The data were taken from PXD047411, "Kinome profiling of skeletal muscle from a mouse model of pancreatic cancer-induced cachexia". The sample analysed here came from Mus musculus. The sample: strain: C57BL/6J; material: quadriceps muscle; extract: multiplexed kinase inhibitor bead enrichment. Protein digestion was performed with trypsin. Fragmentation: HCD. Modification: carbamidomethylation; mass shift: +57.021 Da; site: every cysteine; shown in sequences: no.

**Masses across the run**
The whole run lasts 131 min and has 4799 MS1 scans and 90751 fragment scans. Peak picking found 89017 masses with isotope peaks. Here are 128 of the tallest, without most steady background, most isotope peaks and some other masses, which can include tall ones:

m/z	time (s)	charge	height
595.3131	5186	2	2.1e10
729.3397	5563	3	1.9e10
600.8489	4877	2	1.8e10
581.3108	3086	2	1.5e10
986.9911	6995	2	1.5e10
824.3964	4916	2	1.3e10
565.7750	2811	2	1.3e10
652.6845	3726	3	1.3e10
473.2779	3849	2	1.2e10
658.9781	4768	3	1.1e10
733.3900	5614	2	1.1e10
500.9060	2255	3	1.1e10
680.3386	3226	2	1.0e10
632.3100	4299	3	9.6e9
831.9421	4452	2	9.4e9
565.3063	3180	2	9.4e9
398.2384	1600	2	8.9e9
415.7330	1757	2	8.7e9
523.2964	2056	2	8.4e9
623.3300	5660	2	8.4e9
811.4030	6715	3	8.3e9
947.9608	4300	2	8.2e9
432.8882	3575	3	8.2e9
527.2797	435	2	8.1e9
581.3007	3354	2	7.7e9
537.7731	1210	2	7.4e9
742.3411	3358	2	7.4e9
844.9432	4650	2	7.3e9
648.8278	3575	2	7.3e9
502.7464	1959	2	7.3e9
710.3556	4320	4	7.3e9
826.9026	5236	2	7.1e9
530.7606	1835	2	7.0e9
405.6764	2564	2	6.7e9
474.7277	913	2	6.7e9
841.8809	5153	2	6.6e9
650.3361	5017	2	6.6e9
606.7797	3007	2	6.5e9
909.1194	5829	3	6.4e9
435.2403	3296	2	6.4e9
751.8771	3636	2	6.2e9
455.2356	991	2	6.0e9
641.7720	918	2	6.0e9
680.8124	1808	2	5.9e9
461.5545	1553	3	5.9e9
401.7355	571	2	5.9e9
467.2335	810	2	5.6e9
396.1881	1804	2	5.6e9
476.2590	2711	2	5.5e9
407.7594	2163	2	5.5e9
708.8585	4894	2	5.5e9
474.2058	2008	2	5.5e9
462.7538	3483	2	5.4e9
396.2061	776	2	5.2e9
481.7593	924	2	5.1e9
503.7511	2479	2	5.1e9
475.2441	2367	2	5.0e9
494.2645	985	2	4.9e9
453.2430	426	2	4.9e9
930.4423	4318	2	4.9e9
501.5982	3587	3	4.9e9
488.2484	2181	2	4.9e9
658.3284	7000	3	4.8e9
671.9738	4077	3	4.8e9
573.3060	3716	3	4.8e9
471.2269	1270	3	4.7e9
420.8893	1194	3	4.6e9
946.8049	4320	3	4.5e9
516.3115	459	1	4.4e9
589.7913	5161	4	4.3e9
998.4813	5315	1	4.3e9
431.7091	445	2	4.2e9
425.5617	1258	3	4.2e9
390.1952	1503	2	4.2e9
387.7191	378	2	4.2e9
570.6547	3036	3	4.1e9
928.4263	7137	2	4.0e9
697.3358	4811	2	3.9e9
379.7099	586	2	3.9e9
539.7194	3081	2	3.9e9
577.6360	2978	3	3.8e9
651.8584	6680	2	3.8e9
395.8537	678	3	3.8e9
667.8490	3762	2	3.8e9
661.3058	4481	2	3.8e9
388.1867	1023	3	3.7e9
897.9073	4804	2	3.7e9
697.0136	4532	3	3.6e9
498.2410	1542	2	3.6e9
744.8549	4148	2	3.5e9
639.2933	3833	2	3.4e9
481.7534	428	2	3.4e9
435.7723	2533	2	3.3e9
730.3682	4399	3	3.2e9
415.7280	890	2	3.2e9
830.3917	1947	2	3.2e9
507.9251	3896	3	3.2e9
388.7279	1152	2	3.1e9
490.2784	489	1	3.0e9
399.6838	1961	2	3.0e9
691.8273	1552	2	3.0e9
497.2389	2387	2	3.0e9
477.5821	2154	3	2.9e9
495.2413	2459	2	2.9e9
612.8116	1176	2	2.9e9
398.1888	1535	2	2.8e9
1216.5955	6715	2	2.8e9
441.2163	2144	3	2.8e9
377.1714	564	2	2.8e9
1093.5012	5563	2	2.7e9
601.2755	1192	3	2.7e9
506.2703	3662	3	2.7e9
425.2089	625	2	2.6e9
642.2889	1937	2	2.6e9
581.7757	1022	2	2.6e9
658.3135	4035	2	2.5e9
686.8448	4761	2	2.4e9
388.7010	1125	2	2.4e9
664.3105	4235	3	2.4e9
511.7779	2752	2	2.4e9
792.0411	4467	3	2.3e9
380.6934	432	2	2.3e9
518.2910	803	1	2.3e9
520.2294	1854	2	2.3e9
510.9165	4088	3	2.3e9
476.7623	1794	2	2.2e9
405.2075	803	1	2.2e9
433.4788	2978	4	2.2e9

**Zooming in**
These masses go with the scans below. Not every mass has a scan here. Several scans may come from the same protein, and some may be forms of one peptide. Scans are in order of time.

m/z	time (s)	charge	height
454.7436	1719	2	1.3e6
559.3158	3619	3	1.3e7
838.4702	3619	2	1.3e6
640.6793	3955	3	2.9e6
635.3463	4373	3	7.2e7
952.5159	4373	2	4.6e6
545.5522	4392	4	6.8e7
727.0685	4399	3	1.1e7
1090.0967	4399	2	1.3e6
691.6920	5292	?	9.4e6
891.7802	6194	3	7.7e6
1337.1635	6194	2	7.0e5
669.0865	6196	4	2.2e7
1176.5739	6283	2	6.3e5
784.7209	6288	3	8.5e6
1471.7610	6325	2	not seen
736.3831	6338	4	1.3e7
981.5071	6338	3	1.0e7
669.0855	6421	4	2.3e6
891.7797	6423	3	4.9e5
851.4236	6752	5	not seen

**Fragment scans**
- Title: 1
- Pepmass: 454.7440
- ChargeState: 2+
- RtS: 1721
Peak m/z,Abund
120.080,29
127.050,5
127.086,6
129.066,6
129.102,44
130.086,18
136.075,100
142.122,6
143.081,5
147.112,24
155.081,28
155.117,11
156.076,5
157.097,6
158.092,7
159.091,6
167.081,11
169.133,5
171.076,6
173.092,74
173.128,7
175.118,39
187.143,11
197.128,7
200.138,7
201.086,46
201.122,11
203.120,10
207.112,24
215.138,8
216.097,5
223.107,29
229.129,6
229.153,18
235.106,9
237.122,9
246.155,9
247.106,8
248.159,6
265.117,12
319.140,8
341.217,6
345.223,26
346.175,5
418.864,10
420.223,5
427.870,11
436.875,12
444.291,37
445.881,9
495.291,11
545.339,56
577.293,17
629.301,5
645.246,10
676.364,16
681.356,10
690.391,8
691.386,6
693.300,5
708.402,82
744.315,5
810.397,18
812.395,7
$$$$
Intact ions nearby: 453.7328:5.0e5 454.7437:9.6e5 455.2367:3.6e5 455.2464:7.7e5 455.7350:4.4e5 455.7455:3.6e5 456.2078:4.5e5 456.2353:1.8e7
Best hit: AEYTVVAR (0.99)
Source protein: Titin (Ttn, A2ASS6)
Matched peaks:
- 136.08: imm(Y)
- 158.09: y1-NH3
- 173.09: a2
- 173.13: TV-CO internal
- 175.12: y1
- 201.09: b2
- 201.12: TV internal
- 229.13: y2-NH3
- 237.12: YT-CO internal
- 246.16: y2
- 247.11: YT-H2O internal
- 265.12: YT internal
- 345.22: y3
- 444.29: y4
- 545.34: y5
- 690.39: y6-H2O
- 708.40: y6

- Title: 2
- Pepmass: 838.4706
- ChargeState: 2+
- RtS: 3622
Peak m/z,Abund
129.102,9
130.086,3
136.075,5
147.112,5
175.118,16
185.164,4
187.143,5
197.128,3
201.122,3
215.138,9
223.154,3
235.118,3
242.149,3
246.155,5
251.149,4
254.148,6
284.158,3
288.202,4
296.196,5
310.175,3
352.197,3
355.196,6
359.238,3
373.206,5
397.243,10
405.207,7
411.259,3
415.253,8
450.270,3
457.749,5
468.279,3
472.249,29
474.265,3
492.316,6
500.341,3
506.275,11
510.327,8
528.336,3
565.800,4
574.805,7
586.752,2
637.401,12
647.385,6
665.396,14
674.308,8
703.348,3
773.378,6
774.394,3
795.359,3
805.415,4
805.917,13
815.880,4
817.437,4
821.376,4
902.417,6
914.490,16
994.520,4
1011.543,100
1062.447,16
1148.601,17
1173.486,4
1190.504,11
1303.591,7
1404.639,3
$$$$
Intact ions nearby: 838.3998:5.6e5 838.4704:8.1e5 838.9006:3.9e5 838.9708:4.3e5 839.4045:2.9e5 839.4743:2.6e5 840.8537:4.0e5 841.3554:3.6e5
Best hit: LTVTLHPPPTETTLR (0.99)
Source protein: Titin (Ttn, A2ASS6)
Matched peaks:
- 175.12: y1
- 187.14: a2
- 197.13: b2-H2O
- 201.12: TV internal
- 215.14: b2
- 223.15: LH-CO internal
- 235.12: HP internal
- 251.15: LH internal
- 288.20: y2
- 296.20: b3-H2O
- 352.20: TLH internal
- 397.24: b4-H2O
- 415.25: b4
- 457.75: y8^2
- 500.34: a5
- 506.28: y9^2
- 510.33: b5-H2O
- 528.34: b5
- 565.80: y10-H2O^2
- 574.81: y10^2
- 637.40: a6
- 647.39: b6-H2O
- 665.40: b6
- 817.44: y7
- 914.49: y8
- 994.52: y9-NH3
- 1011.54: y9
- 1148.60: y10

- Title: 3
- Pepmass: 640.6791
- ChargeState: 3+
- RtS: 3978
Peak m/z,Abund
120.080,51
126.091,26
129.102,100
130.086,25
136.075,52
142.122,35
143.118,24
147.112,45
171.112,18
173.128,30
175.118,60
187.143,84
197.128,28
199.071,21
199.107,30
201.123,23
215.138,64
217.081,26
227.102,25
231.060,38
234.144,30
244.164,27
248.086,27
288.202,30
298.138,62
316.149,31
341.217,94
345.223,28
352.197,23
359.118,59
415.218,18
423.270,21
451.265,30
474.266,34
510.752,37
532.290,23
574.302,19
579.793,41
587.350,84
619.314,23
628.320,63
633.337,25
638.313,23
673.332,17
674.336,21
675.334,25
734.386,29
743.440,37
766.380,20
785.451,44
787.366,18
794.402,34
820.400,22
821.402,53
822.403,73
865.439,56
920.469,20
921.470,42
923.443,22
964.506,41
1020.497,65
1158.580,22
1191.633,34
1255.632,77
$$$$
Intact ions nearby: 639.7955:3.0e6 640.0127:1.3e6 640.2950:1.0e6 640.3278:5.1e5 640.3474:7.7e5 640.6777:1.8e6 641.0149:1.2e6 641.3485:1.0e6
Compared with scan 2, this peptide measures about 244.09 Da heavier. Shared peaks include that scan's b2. Moved by the same mass, divided by the ion's charge: scan 2's y2 to 532.29 (y4 here), y8 to 1158.58 (y10 here), y8^2 to 579.79 (y10^2 here), y9 to 1255.63 (y11 here), y9^2 to 628.32 (y11^2 here).
Best hit: LTVTLHPPPTETTLRP(ox)M (0.80); none of these (0.20)
Source protein: Titin (Ttn, A2ASS6), if the peptide is right
Matched peaks:
- 187.14: a2
- 197.13: b2-H2O
- 215.14: b2
- 532.29: y4
- 579.79: y10^2
- 619.31: y11-H2O^2
- 628.32: y11^2
- 633.34: y5
- 734.39: y6
- 1158.58: y10
- 1255.63: y11

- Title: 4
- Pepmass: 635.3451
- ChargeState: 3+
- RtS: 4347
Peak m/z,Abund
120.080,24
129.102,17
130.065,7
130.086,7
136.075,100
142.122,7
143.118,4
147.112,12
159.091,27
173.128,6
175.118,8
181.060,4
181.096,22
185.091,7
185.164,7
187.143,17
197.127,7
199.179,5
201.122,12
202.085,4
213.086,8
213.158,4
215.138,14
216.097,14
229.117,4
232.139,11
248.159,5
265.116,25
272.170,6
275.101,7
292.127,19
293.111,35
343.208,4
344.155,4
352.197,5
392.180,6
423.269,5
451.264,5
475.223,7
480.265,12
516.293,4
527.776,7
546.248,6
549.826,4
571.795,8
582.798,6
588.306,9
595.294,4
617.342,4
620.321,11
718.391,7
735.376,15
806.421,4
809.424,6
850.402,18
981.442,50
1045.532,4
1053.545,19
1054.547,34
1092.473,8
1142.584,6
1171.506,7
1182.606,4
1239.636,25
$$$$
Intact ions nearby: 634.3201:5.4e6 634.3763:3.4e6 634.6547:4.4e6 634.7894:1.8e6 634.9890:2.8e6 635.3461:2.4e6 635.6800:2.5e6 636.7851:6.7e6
Against scan 2, the neutral mass is about 228.09 Da heavier. Shared peaks include that scan's b2. Shifted by that mass, divided by the ion's charge: that scan's y2 to 516.29 (y4 here), y7 to 1045.53 (y9 here), y8 to 1142.58 (y10 here), y8^2 to 571.80 (y10^2 here), y9 to 1239.64 (y11 here).
Best hit: LTVTLHPPPTETTLRPM (0.90)
Source protein: Titin (Ttn, A2ASS6)
Matched peaks:
- 187.14: a2
- 197.13: b2-H2O
- 215.14: b2
- 516.29: y4
- 571.80: y10^2
- 617.34: y5
- 620.32: y11^2
- 718.39: y6
- 1045.53: y9
- 1142.58: y10
- 1239.64: y11

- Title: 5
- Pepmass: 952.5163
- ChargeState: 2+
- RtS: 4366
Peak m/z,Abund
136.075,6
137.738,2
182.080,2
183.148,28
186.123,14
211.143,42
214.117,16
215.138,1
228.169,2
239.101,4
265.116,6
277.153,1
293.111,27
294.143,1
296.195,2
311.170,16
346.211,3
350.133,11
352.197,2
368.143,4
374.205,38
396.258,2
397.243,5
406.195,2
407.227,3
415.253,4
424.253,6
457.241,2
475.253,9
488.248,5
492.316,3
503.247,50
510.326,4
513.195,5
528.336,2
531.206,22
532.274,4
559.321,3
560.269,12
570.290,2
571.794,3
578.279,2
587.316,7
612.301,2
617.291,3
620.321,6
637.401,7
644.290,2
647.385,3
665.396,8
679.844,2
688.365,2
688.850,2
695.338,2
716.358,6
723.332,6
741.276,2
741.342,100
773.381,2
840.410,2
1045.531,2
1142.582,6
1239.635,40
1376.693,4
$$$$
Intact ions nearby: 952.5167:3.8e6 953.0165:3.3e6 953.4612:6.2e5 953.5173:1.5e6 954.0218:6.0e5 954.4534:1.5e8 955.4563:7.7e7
Same neutral mass as scan 4, at another charge and at about the same time. Recurring here: scan 4's b2, y9, y10, y10^2, y11 and y11^2.
Best hit: LTVTLHPPPTETTLRPM (0.90)
Source protein: Titin (Ttn, A2ASS6)
Matched peaks:
- 215.14: b2
- 296.20: b3-H2O
- 397.24: b4-H2O
- 415.25: b4
- 510.33: b5-H2O
- 528.34: b5
- 571.79: y10^2
- 620.32: y11^2
- 637.40: a6
- 647.39: b6-H2O
- 665.40: b6
- 679.84: y12-H2O^2
- 688.85: y12^2
- 1045.53: y9
- 1142.58: y10
- 1239.64: y11
- 1376.69: y12

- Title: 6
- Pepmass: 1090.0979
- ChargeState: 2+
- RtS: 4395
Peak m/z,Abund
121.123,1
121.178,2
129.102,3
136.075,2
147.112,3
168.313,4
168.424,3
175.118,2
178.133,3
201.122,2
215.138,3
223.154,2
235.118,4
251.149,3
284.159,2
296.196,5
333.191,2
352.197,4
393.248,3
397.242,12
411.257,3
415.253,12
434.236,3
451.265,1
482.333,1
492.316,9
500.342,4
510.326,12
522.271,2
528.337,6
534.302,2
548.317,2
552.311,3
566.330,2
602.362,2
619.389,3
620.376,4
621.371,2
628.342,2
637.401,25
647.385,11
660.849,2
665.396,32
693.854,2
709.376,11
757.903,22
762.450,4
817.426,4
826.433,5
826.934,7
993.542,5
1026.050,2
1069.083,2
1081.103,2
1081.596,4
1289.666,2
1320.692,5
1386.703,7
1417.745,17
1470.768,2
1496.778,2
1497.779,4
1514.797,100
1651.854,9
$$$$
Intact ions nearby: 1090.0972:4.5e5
Relative to scan 5, this peptide measures about 275.16 Da heavier. The peaks in common include scan 5's b2, b4, b5 and b6. Shifted by that mass, divided by the ion's charge: that scan's y9 to 1320.69 (y11 here), y10 to 1417.75 (y12 here), y10^2 to 709.38 (y12^2 here), y11 to 1514.80 (y13 here), y11^2 to 757.90 (y13^2 here).
Best hit: LTVTLHPPPTETTLRPMFK (0.99)
Source protein: Titin (Ttn, A2ASS6)
Matched peaks:
- 129.10: y1-H2O
- 147.11: y1
- 201.12: TV internal
- 215.14: b2
- 223.15: LH-CO internal
- 235.12: HP internal
- 251.15: LH internal
- 296.20: b3-H2O
- 352.20: TLH internal
- 397.24: b4-H2O
- 415.25: b4
- 451.27: VTLH internal
- 500.34: a5
- 510.33: b5-H2O
- 522.27: y4
- 528.34: b5
- 637.40: a6
- 647.39: b6-H2O
- 660.85: y11^2
- 665.40: b6
- 709.38: y12^2
- 757.90: y13^2
- 762.45: b7
- 817.43: y14-H2O^2
- 826.43: y14^2
- 826.93: y14^2 isotope
- 993.54: y8
- 1320.69: y11
- 1417.75: y12
- 1496.78: y13-H2O
- 1497.78: y13-NH3
- 1514.80: y13
- 1651.85: y14

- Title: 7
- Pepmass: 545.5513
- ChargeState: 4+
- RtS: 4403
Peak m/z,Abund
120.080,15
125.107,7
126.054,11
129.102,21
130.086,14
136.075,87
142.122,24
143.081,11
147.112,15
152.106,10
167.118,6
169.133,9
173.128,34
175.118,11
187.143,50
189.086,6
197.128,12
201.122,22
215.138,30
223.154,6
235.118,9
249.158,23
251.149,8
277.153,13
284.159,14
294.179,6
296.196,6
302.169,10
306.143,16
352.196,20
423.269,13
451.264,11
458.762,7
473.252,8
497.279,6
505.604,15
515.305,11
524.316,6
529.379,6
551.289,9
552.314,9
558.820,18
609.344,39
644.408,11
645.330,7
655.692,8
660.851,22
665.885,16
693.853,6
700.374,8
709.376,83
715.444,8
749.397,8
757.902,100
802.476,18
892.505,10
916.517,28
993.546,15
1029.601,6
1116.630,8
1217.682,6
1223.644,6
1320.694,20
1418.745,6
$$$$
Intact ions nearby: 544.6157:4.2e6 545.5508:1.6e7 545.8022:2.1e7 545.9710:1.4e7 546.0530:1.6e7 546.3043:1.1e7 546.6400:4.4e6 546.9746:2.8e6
The same neutral mass as scan 6, in a different charge state and at about the same time. The peaks in common include scan 6's b2, y1, y8, y11, y11^2, y12^2 and y13^2.
Best hit: LTVTLHPPPTETTLRPMFK (0.99)
Source protein: Titin (Ttn, A2ASS6)
Matched peaks:
- 120.08: imm(F)
- 129.10: y1-H2O
- 130.09: y1-NH3
- 147.11: y1
- 173.13: TV-CO internal
- 187.14: a2
- 197.13: b2-H2O
- 201.12: TV internal
- 215.14: b2
- 223.15: LH-CO internal
- 235.12: HP internal
- 251.15: LH internal
- 277.15: y2-NH3
- 284.16: TVT-H2O internal
- 294.18: y2
- 296.20: b3-H2O
- 302.17: TVT internal
- 352.20: TLH internal
- 451.26: VTLH internal
- 473.25: y12^3
- 497.28: y8^2
- 505.60: y13^3
- 551.29: y14^3
- 655.69: y17^3
- 660.85: y11^2
- 700.37: y12-H2O^2
- 709.38: y12^2
- 757.90: y13^2
- 892.51: y7
- 993.55: y8
- 1223.64: y10
- 1320.69: y11

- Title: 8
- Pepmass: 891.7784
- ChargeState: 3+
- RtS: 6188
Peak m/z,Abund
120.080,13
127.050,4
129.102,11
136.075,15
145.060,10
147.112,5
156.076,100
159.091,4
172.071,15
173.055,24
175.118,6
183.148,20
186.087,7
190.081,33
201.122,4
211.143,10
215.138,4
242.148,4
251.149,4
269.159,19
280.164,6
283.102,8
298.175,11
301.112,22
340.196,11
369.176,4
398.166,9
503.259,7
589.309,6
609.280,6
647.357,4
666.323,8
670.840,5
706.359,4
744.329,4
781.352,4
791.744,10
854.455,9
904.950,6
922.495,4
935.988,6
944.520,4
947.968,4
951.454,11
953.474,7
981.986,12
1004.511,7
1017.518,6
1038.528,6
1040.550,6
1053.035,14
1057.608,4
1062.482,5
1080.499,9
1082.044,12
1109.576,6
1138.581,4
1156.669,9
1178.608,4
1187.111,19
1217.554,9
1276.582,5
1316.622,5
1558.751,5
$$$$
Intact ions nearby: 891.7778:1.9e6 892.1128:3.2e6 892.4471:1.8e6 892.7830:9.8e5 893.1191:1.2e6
Best hit: DGQPLSLGPHIEIVHEGLDYYALH (0.99)
Source protein: Titin (Ttn, A2ASS6)
Matched peaks:
- 136.08: imm(Y)
- 145.06: a2
- 156.08: y1
- 173.06: b2
- 183.15: PL-CO internal
- 186.09: GQ internal
- 201.12: LS internal
- 211.14: PL internal
- 251.15: y2-H2O
- 269.16: y2
- 280.16: PLS-H2O internal
- 283.10: b3-H2O
- 298.18: PLS internal
- 301.11: b3
- 340.20: y3
- 398.17: b4
- 503.26: y4
- 609.28: y10^2
- 666.32: y5
- 670.84: b13-NH3^2
- 781.35: y6
- 791.74: y21^3
- 904.95: y15^2
- 951.45: y8
- 953.47: y16^2
- 981.99: y17^2
- 1004.51: b19^2
- 1038.53: y18^2
- 1062.48: y9-H2O
- 1080.50: y9
- 1082.04: y19^2
- 1138.58: y20^2
- 1187.11: y21^2
- 1217.55: y10
- 1316.62: y11
- 1558.75: y13

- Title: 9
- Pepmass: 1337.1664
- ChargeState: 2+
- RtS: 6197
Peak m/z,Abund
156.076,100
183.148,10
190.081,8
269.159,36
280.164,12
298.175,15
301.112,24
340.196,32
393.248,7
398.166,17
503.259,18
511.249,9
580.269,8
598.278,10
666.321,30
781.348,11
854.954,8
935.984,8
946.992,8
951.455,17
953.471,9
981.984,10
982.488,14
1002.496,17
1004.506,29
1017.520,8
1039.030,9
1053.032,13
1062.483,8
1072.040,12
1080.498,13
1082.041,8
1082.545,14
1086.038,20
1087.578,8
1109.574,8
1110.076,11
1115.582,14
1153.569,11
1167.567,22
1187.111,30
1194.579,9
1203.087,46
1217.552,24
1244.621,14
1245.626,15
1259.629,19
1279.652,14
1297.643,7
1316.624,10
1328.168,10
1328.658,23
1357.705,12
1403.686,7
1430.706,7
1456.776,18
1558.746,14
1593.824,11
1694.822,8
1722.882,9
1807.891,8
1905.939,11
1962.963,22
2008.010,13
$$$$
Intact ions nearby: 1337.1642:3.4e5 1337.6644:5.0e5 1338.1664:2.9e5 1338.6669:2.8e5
Same neutral mass as scan 8, in a different charge state and at about the same time. Recurring here: scan 8's y9, y10, y11, y13, y16^2, y17^2, y19^2 and y21^2.
Best hit: DGQPLSLGPHIEIVHEGLDYYALH (0.99)
Source protein: Titin (Ttn, A2ASS6)
Matched peaks:
- 156.08: y1
- 269.16: y2
- 280.16: PLS-H2O internal
- 298.18: PLS internal
- 301.11: b3
- 340.20: y3
- 398.17: b4
- 503.26: y4
- 511.25: b5
- 580.27: b6-H2O
- 598.28: b6
- 666.32: y5
- 781.35: y6
- 946.99: b18^2
- 951.46: y8
- 953.47: y16^2
- 981.98: y17^2
- 982.49: y17^2 isotope
- 1002.50: b10
- 1004.51: b19^2
- 1062.48: y9-H2O
- 1080.50: y9
- 1082.04: y19^2
- 1082.55: y19^2 isotope
- 1086.04: b20^2
- 1087.58: a11
- 1115.58: b11
- 1167.57: b21^2
- 1187.11: y21^2
- 1194.58: b22-NH3^2
- 1203.09: b22^2
- 1217.55: y10
- 1244.62: b12
- 1245.63: b12 isotope
- 1259.63: b23^2
- 1279.65: y23^2
- 1316.62: y11
- 1328.17: parent-H2O^2
- 1328.66: parent-NH3^2
- 1357.71: b13
- 1456.78: b14
- 1558.75: y13
- 1593.82: b15
- 1722.88: b16
- 1905.94: y16
- 1962.96: y17
- 2008.01: b19

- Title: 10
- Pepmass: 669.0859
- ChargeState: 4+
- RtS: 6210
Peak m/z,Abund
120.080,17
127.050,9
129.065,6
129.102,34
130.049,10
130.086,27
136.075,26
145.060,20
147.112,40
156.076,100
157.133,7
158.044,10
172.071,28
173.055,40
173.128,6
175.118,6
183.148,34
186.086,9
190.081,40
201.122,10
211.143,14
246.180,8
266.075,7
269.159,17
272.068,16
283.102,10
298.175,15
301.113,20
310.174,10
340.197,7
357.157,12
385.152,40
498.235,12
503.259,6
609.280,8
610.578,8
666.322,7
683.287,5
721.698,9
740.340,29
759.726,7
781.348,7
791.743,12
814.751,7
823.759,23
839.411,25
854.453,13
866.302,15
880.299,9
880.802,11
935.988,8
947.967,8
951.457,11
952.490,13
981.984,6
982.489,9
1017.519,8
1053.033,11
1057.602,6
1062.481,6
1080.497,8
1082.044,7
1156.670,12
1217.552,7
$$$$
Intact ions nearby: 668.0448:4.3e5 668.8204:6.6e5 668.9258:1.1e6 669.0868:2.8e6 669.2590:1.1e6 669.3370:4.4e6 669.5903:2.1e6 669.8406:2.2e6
Same neutral mass as scan 8, at another charge and at about the same time. Recurring here: that scan's y6, y8, y9, y10, y10^2, y17^2, y19^2 and y21^3.
Best hit: DGQPLSLGPHIEIVHEGLDYYALH (0.99)
Source protein: Titin (Ttn, A2ASS6)
Matched peaks:
- 136.08: imm(Y)
- 145.06: a2
- 156.08: y1
- 173.06: b2
- 269.16: y2
- 283.10: b3-H2O
- 298.18: PLS internal
- 301.11: b3
- 340.20: y3
- 503.26: y4
- 609.28: y10^2
- 666.32: y5
- 721.70: y19^3
- 781.35: y6
- 791.74: y21^3
- 951.46: y8
- 981.98: y17^2
- 982.49: y17^2 isotope
- 1062.48: y9-H2O
- 1080.50: y9
- 1082.04: y19^2
- 1217.55: y10

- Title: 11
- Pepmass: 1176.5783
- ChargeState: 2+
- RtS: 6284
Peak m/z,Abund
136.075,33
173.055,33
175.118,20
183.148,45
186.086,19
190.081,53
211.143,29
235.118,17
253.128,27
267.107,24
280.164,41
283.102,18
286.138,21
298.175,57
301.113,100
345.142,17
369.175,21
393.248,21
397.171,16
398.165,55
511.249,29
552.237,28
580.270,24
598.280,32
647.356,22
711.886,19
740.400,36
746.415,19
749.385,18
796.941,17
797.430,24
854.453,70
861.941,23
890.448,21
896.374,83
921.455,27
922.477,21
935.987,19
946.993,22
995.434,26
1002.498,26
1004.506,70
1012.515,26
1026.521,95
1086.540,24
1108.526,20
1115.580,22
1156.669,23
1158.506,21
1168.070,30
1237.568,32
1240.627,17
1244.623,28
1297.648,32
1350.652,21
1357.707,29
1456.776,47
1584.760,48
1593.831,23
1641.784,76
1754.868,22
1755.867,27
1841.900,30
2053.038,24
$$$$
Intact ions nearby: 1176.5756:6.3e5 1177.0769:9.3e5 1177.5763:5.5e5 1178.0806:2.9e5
Against scan 8, the neutral mass is about 321.17 Da lighter. Shared peaks include that scan's b2, b3, b4 and b19^2. Shifted by that mass, divided by the ion's charge: that scan's y5 to 345.14 (y2 here), y10 to 896.37 (y7 here), y11 to 995.43 (y8 here), y13 to 1237.57 (y10 here), y19^2 to 921.46 (y16^2 here).
Best hit: DGQPLSLGPHIEIVHEGLDYY (0.99)
Source protein: Titin (Ttn, A2ASS6)
Matched peaks:
- 136.08: imm(Y)
- 173.06: b2
- 183.15: PL-CO internal
- 186.09: GQ internal
- 211.14: PL internal
- 235.12: PH internal
- 267.11: HE internal
- 280.16: PLS-H2O internal
- 283.10: b3-H2O
- 286.14: GLD internal
- 298.18: PLS internal
- 301.11: b3
- 345.14: y2
- 398.17: b4
- 511.25: b5
- 580.27: b6-H2O
- 598.28: b6
- 861.94: b16^2
- 890.45: b17^2
- 896.37: y7
- 921.46: y16^2
- 946.99: b18^2
- 995.43: y8
- 1002.50: b10
- 1004.51: b19^2
- 1026.52: y18^2
- 1108.53: y9
- 1115.58: b11
- 1168.07: parent-NH3^2
- 1237.57: y10
- 1244.62: b12
- 1350.65: y11
- 1357.71: b13
- 1456.78: b14
- 1584.76: y13
- 1593.83: b15
- 1641.78: y14
- 1754.87: y15
- 1755.87: y15 isotope
- 1841.90: y16

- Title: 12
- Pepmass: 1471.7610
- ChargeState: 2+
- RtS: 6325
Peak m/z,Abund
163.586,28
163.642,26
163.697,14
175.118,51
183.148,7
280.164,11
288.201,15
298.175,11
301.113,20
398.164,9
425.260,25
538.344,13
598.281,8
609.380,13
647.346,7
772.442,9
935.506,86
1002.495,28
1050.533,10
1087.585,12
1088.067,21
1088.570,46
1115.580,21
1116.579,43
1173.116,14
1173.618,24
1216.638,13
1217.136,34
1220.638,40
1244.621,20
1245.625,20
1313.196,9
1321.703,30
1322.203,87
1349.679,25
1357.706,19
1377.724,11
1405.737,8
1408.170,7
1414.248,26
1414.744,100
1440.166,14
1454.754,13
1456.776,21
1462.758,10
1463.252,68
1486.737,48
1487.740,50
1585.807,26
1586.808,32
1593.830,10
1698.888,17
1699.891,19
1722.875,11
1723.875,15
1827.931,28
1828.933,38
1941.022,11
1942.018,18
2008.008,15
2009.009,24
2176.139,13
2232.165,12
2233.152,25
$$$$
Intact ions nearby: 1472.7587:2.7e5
Against scan 9, the neutral mass is about 269.19 Da heavier. Shared peaks include that scan's b10, b11, b12, b13, b14, b15, b16 and b19. Shifted by that mass: scan 9's y1 to 425.26 (y3 here), y2 to 538.34 (y4 here), y3 to 609.38 (y5 here), y4 to 772.44 (y6 here), y5 to 935.51 (y7 here).
Best hit: DGQPLSLGPHIEIVHEGLDYYALHIR (0.99)
Source protein: Titin (Ttn, A2ASS6)
Matched peaks:
- 175.12: y1
- 280.16: PLS-H2O internal
- 288.20: y2
- 298.18: PLS internal
- 301.11: b3
- 398.16: b4
- 425.26: y3
- 538.34: y4
- 598.28: b6
- 609.38: y5
- 772.44: y6
- 935.51: y7
- 1002.50: b10
- 1050.53: y8
- 1087.59: a11
- 1088.07: y18^2
- 1088.57: y18^2 isotope
- 1115.58: b11
- 1116.58: y19^2
- 1173.12: y20^2
- 1173.62: y20^2 isotope
- 1216.64: y21^2
- 1217.14: y21^2 isotope
- 1220.64: y10
- 1244.62: b12
- 1245.63: b12 isotope
- 1313.20: y23-NH3^2
- 1321.70: y23^2
- 1322.20: y23^2 isotope
- 1349.68: y11
- 1357.71: b13
- 1405.74: y25-NH3^2
- 1414.25: y25^2
- 1456.78: b14
- 1462.76: parent-H2O^2
- 1463.25: parent-NH3^2
- 1486.74: y12
- 1487.74: y12 isotope
- 1585.81: y13
- 1586.81: y13 isotope
- 1593.83: b15
- 1698.89: y14
- 1699.89: y14 isotope
- 1722.88: b16
- 1723.88: b16 isotope
- 1827.93: y15
- 1828.93: y15 isotope
- 1941.02: y16
- 1942.02: y16 isotope
- 2008.01: b19
- 2009.01: b19 isotope
- 2232.17: y19
- 2233.15: y19 isotope

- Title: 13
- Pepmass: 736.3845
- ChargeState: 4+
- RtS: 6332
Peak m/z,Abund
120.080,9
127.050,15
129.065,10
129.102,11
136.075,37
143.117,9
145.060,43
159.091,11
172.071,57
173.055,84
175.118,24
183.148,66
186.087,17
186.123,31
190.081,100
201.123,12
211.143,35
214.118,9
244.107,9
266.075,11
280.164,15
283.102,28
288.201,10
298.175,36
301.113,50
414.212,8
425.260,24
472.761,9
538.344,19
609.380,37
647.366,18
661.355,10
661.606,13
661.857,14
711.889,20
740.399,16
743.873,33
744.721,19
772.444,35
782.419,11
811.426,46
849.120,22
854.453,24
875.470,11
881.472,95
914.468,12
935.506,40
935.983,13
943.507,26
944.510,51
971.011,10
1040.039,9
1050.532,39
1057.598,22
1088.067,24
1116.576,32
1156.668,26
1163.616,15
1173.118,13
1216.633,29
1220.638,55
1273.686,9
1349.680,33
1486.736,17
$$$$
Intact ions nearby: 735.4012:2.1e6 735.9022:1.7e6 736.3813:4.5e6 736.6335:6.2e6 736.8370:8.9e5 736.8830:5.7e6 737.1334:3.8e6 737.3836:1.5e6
The same neutral mass as scan 12, at another charge and at about the same time. Shared peaks include that scan's y8, y10, y11, y12, y18^2, y19^2, y20^2 and y21^2.
Best hit: DGQPLSLGPHIEIVHEGLDYYALHIR (0.99)
Source protein: Titin (Ttn, A2ASS6)
Matched peaks:
- 136.08: imm(Y)
- 145.06: a2
- 173.06: b2
- 175.12: y1
- 183.15: PL-CO internal
- 186.09: GQ internal
- 201.12: LS internal
- 211.14: PL internal
- 280.16: PLS-H2O internal
- 283.10: b3-H2O
- 288.20: y2
- 298.18: PLS internal
- 301.11: b3
- 425.26: y3
- 538.34: y4
- 609.38: y5
- 661.36: y23^4
- 661.61: y23^4 isotope
- 661.86: y23^4 2nd isotope
- 743.87: y12^2
- 744.72: y19^3
- 772.44: y6
- 782.42: y20^3
- 811.43: y21^3
- 849.12: y22^3
- 881.47: y23^3
- 914.47: y15^2
- 935.51: y7
- 971.01: y16^2
- 1050.53: y8
- 1088.07: y18^2
- 1116.58: y19^2
- 1163.62: y9
- 1173.12: y20^2
- 1216.63: y21^2
- 1220.64: y10
- 1349.68: y11
- 1486.74: y12

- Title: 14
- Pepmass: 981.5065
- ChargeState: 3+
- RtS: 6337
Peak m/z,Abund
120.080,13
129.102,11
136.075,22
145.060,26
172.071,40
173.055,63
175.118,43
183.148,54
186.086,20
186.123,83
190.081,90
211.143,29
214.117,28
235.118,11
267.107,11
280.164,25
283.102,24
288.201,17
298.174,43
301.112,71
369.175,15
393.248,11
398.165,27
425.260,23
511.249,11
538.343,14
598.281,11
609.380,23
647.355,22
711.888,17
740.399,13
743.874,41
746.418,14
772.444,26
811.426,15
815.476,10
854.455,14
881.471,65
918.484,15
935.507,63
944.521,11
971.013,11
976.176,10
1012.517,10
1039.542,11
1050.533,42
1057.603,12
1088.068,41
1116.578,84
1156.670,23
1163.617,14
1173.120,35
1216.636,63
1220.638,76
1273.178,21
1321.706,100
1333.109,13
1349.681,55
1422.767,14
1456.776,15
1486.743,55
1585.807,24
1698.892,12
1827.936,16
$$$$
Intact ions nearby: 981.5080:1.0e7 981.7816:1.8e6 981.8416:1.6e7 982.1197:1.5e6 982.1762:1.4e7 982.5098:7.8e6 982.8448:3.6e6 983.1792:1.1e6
The same neutral mass as scan 12, in a different charge state and at about the same time. Recurring here: that scan's y13, y14, y15, y18^2, y19^2, y20^2, y21^2 and y23^2.
Best hit: DGQPLSLGPHIEIVHEGLDYYALHIR (0.99)
Source protein: Titin (Ttn, A2ASS6)
Matched peaks:
- 136.08: imm(Y)
- 145.06: a2
- 173.06: b2
- 175.12: y1
- 183.15: PL-CO internal
- 186.09: GQ internal
- 211.14: PL internal
- 235.12: PH internal
- 267.11: HE internal
- 280.16: PLS-H2O internal
- 283.10: b3-H2O
- 288.20: y2
- 298.17: PLS internal
- 301.11: b3
- 398.17: b4
- 425.26: y3
- 511.25: b5
- 538.34: y4
- 598.28: b6
- 609.38: y5
- 743.87: y12^2
- 772.44: y6
- 881.47: y23^3
- 918.48: y7-NH3
- 935.51: y7
- 971.01: y16^2
- 1039.54: y17^2
- 1050.53: y8
- 1088.07: y18^2
- 1116.58: y19^2
- 1163.62: y9
- 1173.12: y20^2
- 1216.64: y21^2
- 1220.64: y10
- 1273.18: y22^2
- 1321.71: y23^2
- 1349.68: y11
- 1456.78: b14
- 1486.74: y12
- 1585.81: y13
- 1698.89: y14
- 1827.94: y15

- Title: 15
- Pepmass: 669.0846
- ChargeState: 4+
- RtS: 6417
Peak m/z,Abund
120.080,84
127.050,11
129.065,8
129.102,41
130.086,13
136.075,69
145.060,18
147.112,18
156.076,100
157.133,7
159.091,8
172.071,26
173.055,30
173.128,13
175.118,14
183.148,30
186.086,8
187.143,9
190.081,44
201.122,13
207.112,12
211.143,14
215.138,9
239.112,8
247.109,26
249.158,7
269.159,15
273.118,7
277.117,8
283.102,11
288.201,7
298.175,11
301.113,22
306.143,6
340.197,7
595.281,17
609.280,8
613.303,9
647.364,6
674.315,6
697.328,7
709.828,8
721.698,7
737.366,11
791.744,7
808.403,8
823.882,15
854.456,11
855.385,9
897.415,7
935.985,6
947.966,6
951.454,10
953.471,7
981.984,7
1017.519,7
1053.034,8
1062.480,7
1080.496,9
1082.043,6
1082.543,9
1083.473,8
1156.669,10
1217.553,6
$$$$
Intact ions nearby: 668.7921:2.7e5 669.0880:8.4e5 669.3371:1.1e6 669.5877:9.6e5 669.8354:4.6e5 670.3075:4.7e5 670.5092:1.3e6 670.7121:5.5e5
The same neutral mass as scan 8, in a different charge state, but 4 min later. Shared peaks include that scan's y8, y9, y10, y10^2, y16^2, y17^2, y19^2 and y21^3.
Best hit: DGQPLSLGPHIEIVHEGLDYYALH (0.90)
Source protein: Titin (Ttn, A2ASS6)
Matched peaks:
- 136.08: imm(Y)
- 145.06: a2
- 156.08: y1
- 173.06: b2
- 269.16: y2
- 273.12: a3
- 283.10: b3-H2O
- 298.18: PLS internal
- 301.11: b3
- 340.20: y3
- 609.28: y10^2
- 721.70: y19^3
- 791.74: y21^3
- 951.45: y8
- 953.47: y16^2
- 981.98: y17^2
- 1062.48: y9-H2O
- 1080.50: y9
- 1082.04: y19^2
- 1082.54: y19^2 isotope
- 1217.55: y10

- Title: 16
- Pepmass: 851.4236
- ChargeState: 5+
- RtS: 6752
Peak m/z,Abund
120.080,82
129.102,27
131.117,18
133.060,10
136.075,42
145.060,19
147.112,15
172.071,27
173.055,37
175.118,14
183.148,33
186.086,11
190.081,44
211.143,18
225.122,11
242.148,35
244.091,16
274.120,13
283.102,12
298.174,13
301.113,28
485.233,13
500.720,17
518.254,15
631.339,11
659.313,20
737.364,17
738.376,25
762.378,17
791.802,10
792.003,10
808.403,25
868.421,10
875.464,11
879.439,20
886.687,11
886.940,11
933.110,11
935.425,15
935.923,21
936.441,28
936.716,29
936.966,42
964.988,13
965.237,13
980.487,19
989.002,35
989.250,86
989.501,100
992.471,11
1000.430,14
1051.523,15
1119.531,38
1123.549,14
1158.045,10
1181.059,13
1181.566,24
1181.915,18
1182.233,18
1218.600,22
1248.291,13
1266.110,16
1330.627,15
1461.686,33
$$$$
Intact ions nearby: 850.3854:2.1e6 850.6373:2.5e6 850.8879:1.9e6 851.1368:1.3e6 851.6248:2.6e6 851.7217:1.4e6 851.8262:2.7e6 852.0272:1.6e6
Compared with scan 13, the neutral mass is about 1310.57 Da heavier. Recurring here: that scan's b2, b3 and y1. Moved by the same mass, divided by the ion's charge: that scan's y19^3 to 1181.57 (y30^3 here), y21^3 to 1248.29 (y32^3 here).
Best hit: DGQPLSLGPHIEIVHEGLDYYALHIRDTLPEDTGYYR (0.90)
Source protein: Titin (Ttn, A2ASS6)
Matched peaks:
- 136.08: imm(Y)
- 145.06: a2
- 173.06: b2
- 175.12: y1
- 283.10: b3-H2O
- 298.17: PLS internal
- 301.11: b3
- 500.72: y8^2
- 659.31: y5
- 868.42: y14^2
- 933.11: y23^3
- 1000.43: y8
- 1123.55: y18^2
- 1181.06: y19^2
- 1181.57: y30^3
- 1248.29: y32^3
- 1266.11: y21^2
- 1330.63: y22^2

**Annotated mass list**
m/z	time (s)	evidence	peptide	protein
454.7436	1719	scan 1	AEYTVVAR	Ttn
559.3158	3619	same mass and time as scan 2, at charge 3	LTVTLHPPPTETTLR	Ttn
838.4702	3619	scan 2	LTVTLHPPPTETTLR	Ttn
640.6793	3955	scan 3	LTVTLHPPPTETTLRP(ox)M (uncertain)	Ttn, if the peptide is right
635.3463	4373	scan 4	LTVTLHPPPTETTLRPM	Ttn
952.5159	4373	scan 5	LTVTLHPPPTETTLRPM	Ttn
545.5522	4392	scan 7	LTVTLHPPPTETTLRPMFK	Ttn
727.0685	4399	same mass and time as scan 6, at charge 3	LTVTLHPPPTETTLRPMFK	Ttn
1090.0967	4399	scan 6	LTVTLHPPPTETTLRPMFK	Ttn
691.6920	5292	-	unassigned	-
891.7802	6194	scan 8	DGQPLSLGPHIEIVHEGLDYYALH	Ttn
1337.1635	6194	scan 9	DGQPLSLGPHIEIVHEGLDYYALH	Ttn
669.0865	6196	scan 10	DGQPLSLGPHIEIVHEGLDYYALH	Ttn
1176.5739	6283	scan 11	DGQPLSLGPHIEIVHEGLDYY	Ttn
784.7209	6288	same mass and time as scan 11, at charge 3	DGQPLSLGPHIEIVHEGLDYY	Ttn
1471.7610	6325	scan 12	DGQPLSLGPHIEIVHEGLDYYALHIR	Ttn
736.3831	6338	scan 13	DGQPLSLGPHIEIVHEGLDYYALHIR	Ttn
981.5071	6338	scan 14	DGQPLSLGPHIEIVHEGLDYYALHIR	Ttn
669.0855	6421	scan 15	DGQPLSLGPHIEIVHEGLDYYALH	Ttn
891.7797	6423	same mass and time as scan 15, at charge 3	DGQPLSLGPHIEIVHEGLDYYALH	Ttn
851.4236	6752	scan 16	DGQPLSLGPHIEIVHEGLDYYALHIRDTLPEDTGYYR	Ttn

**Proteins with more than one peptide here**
- Scans 1, 2, 4, 5, 6, 7, 8, 9, 10, 11, 12, 13, 14, 15 and 16: 8 peptides of Titin (Ttn, A2ASS6). These scans cover residues 33549-33556, 33568-33586 and 33619-33655 of its 35213 residues. Scan 3 may belong here too.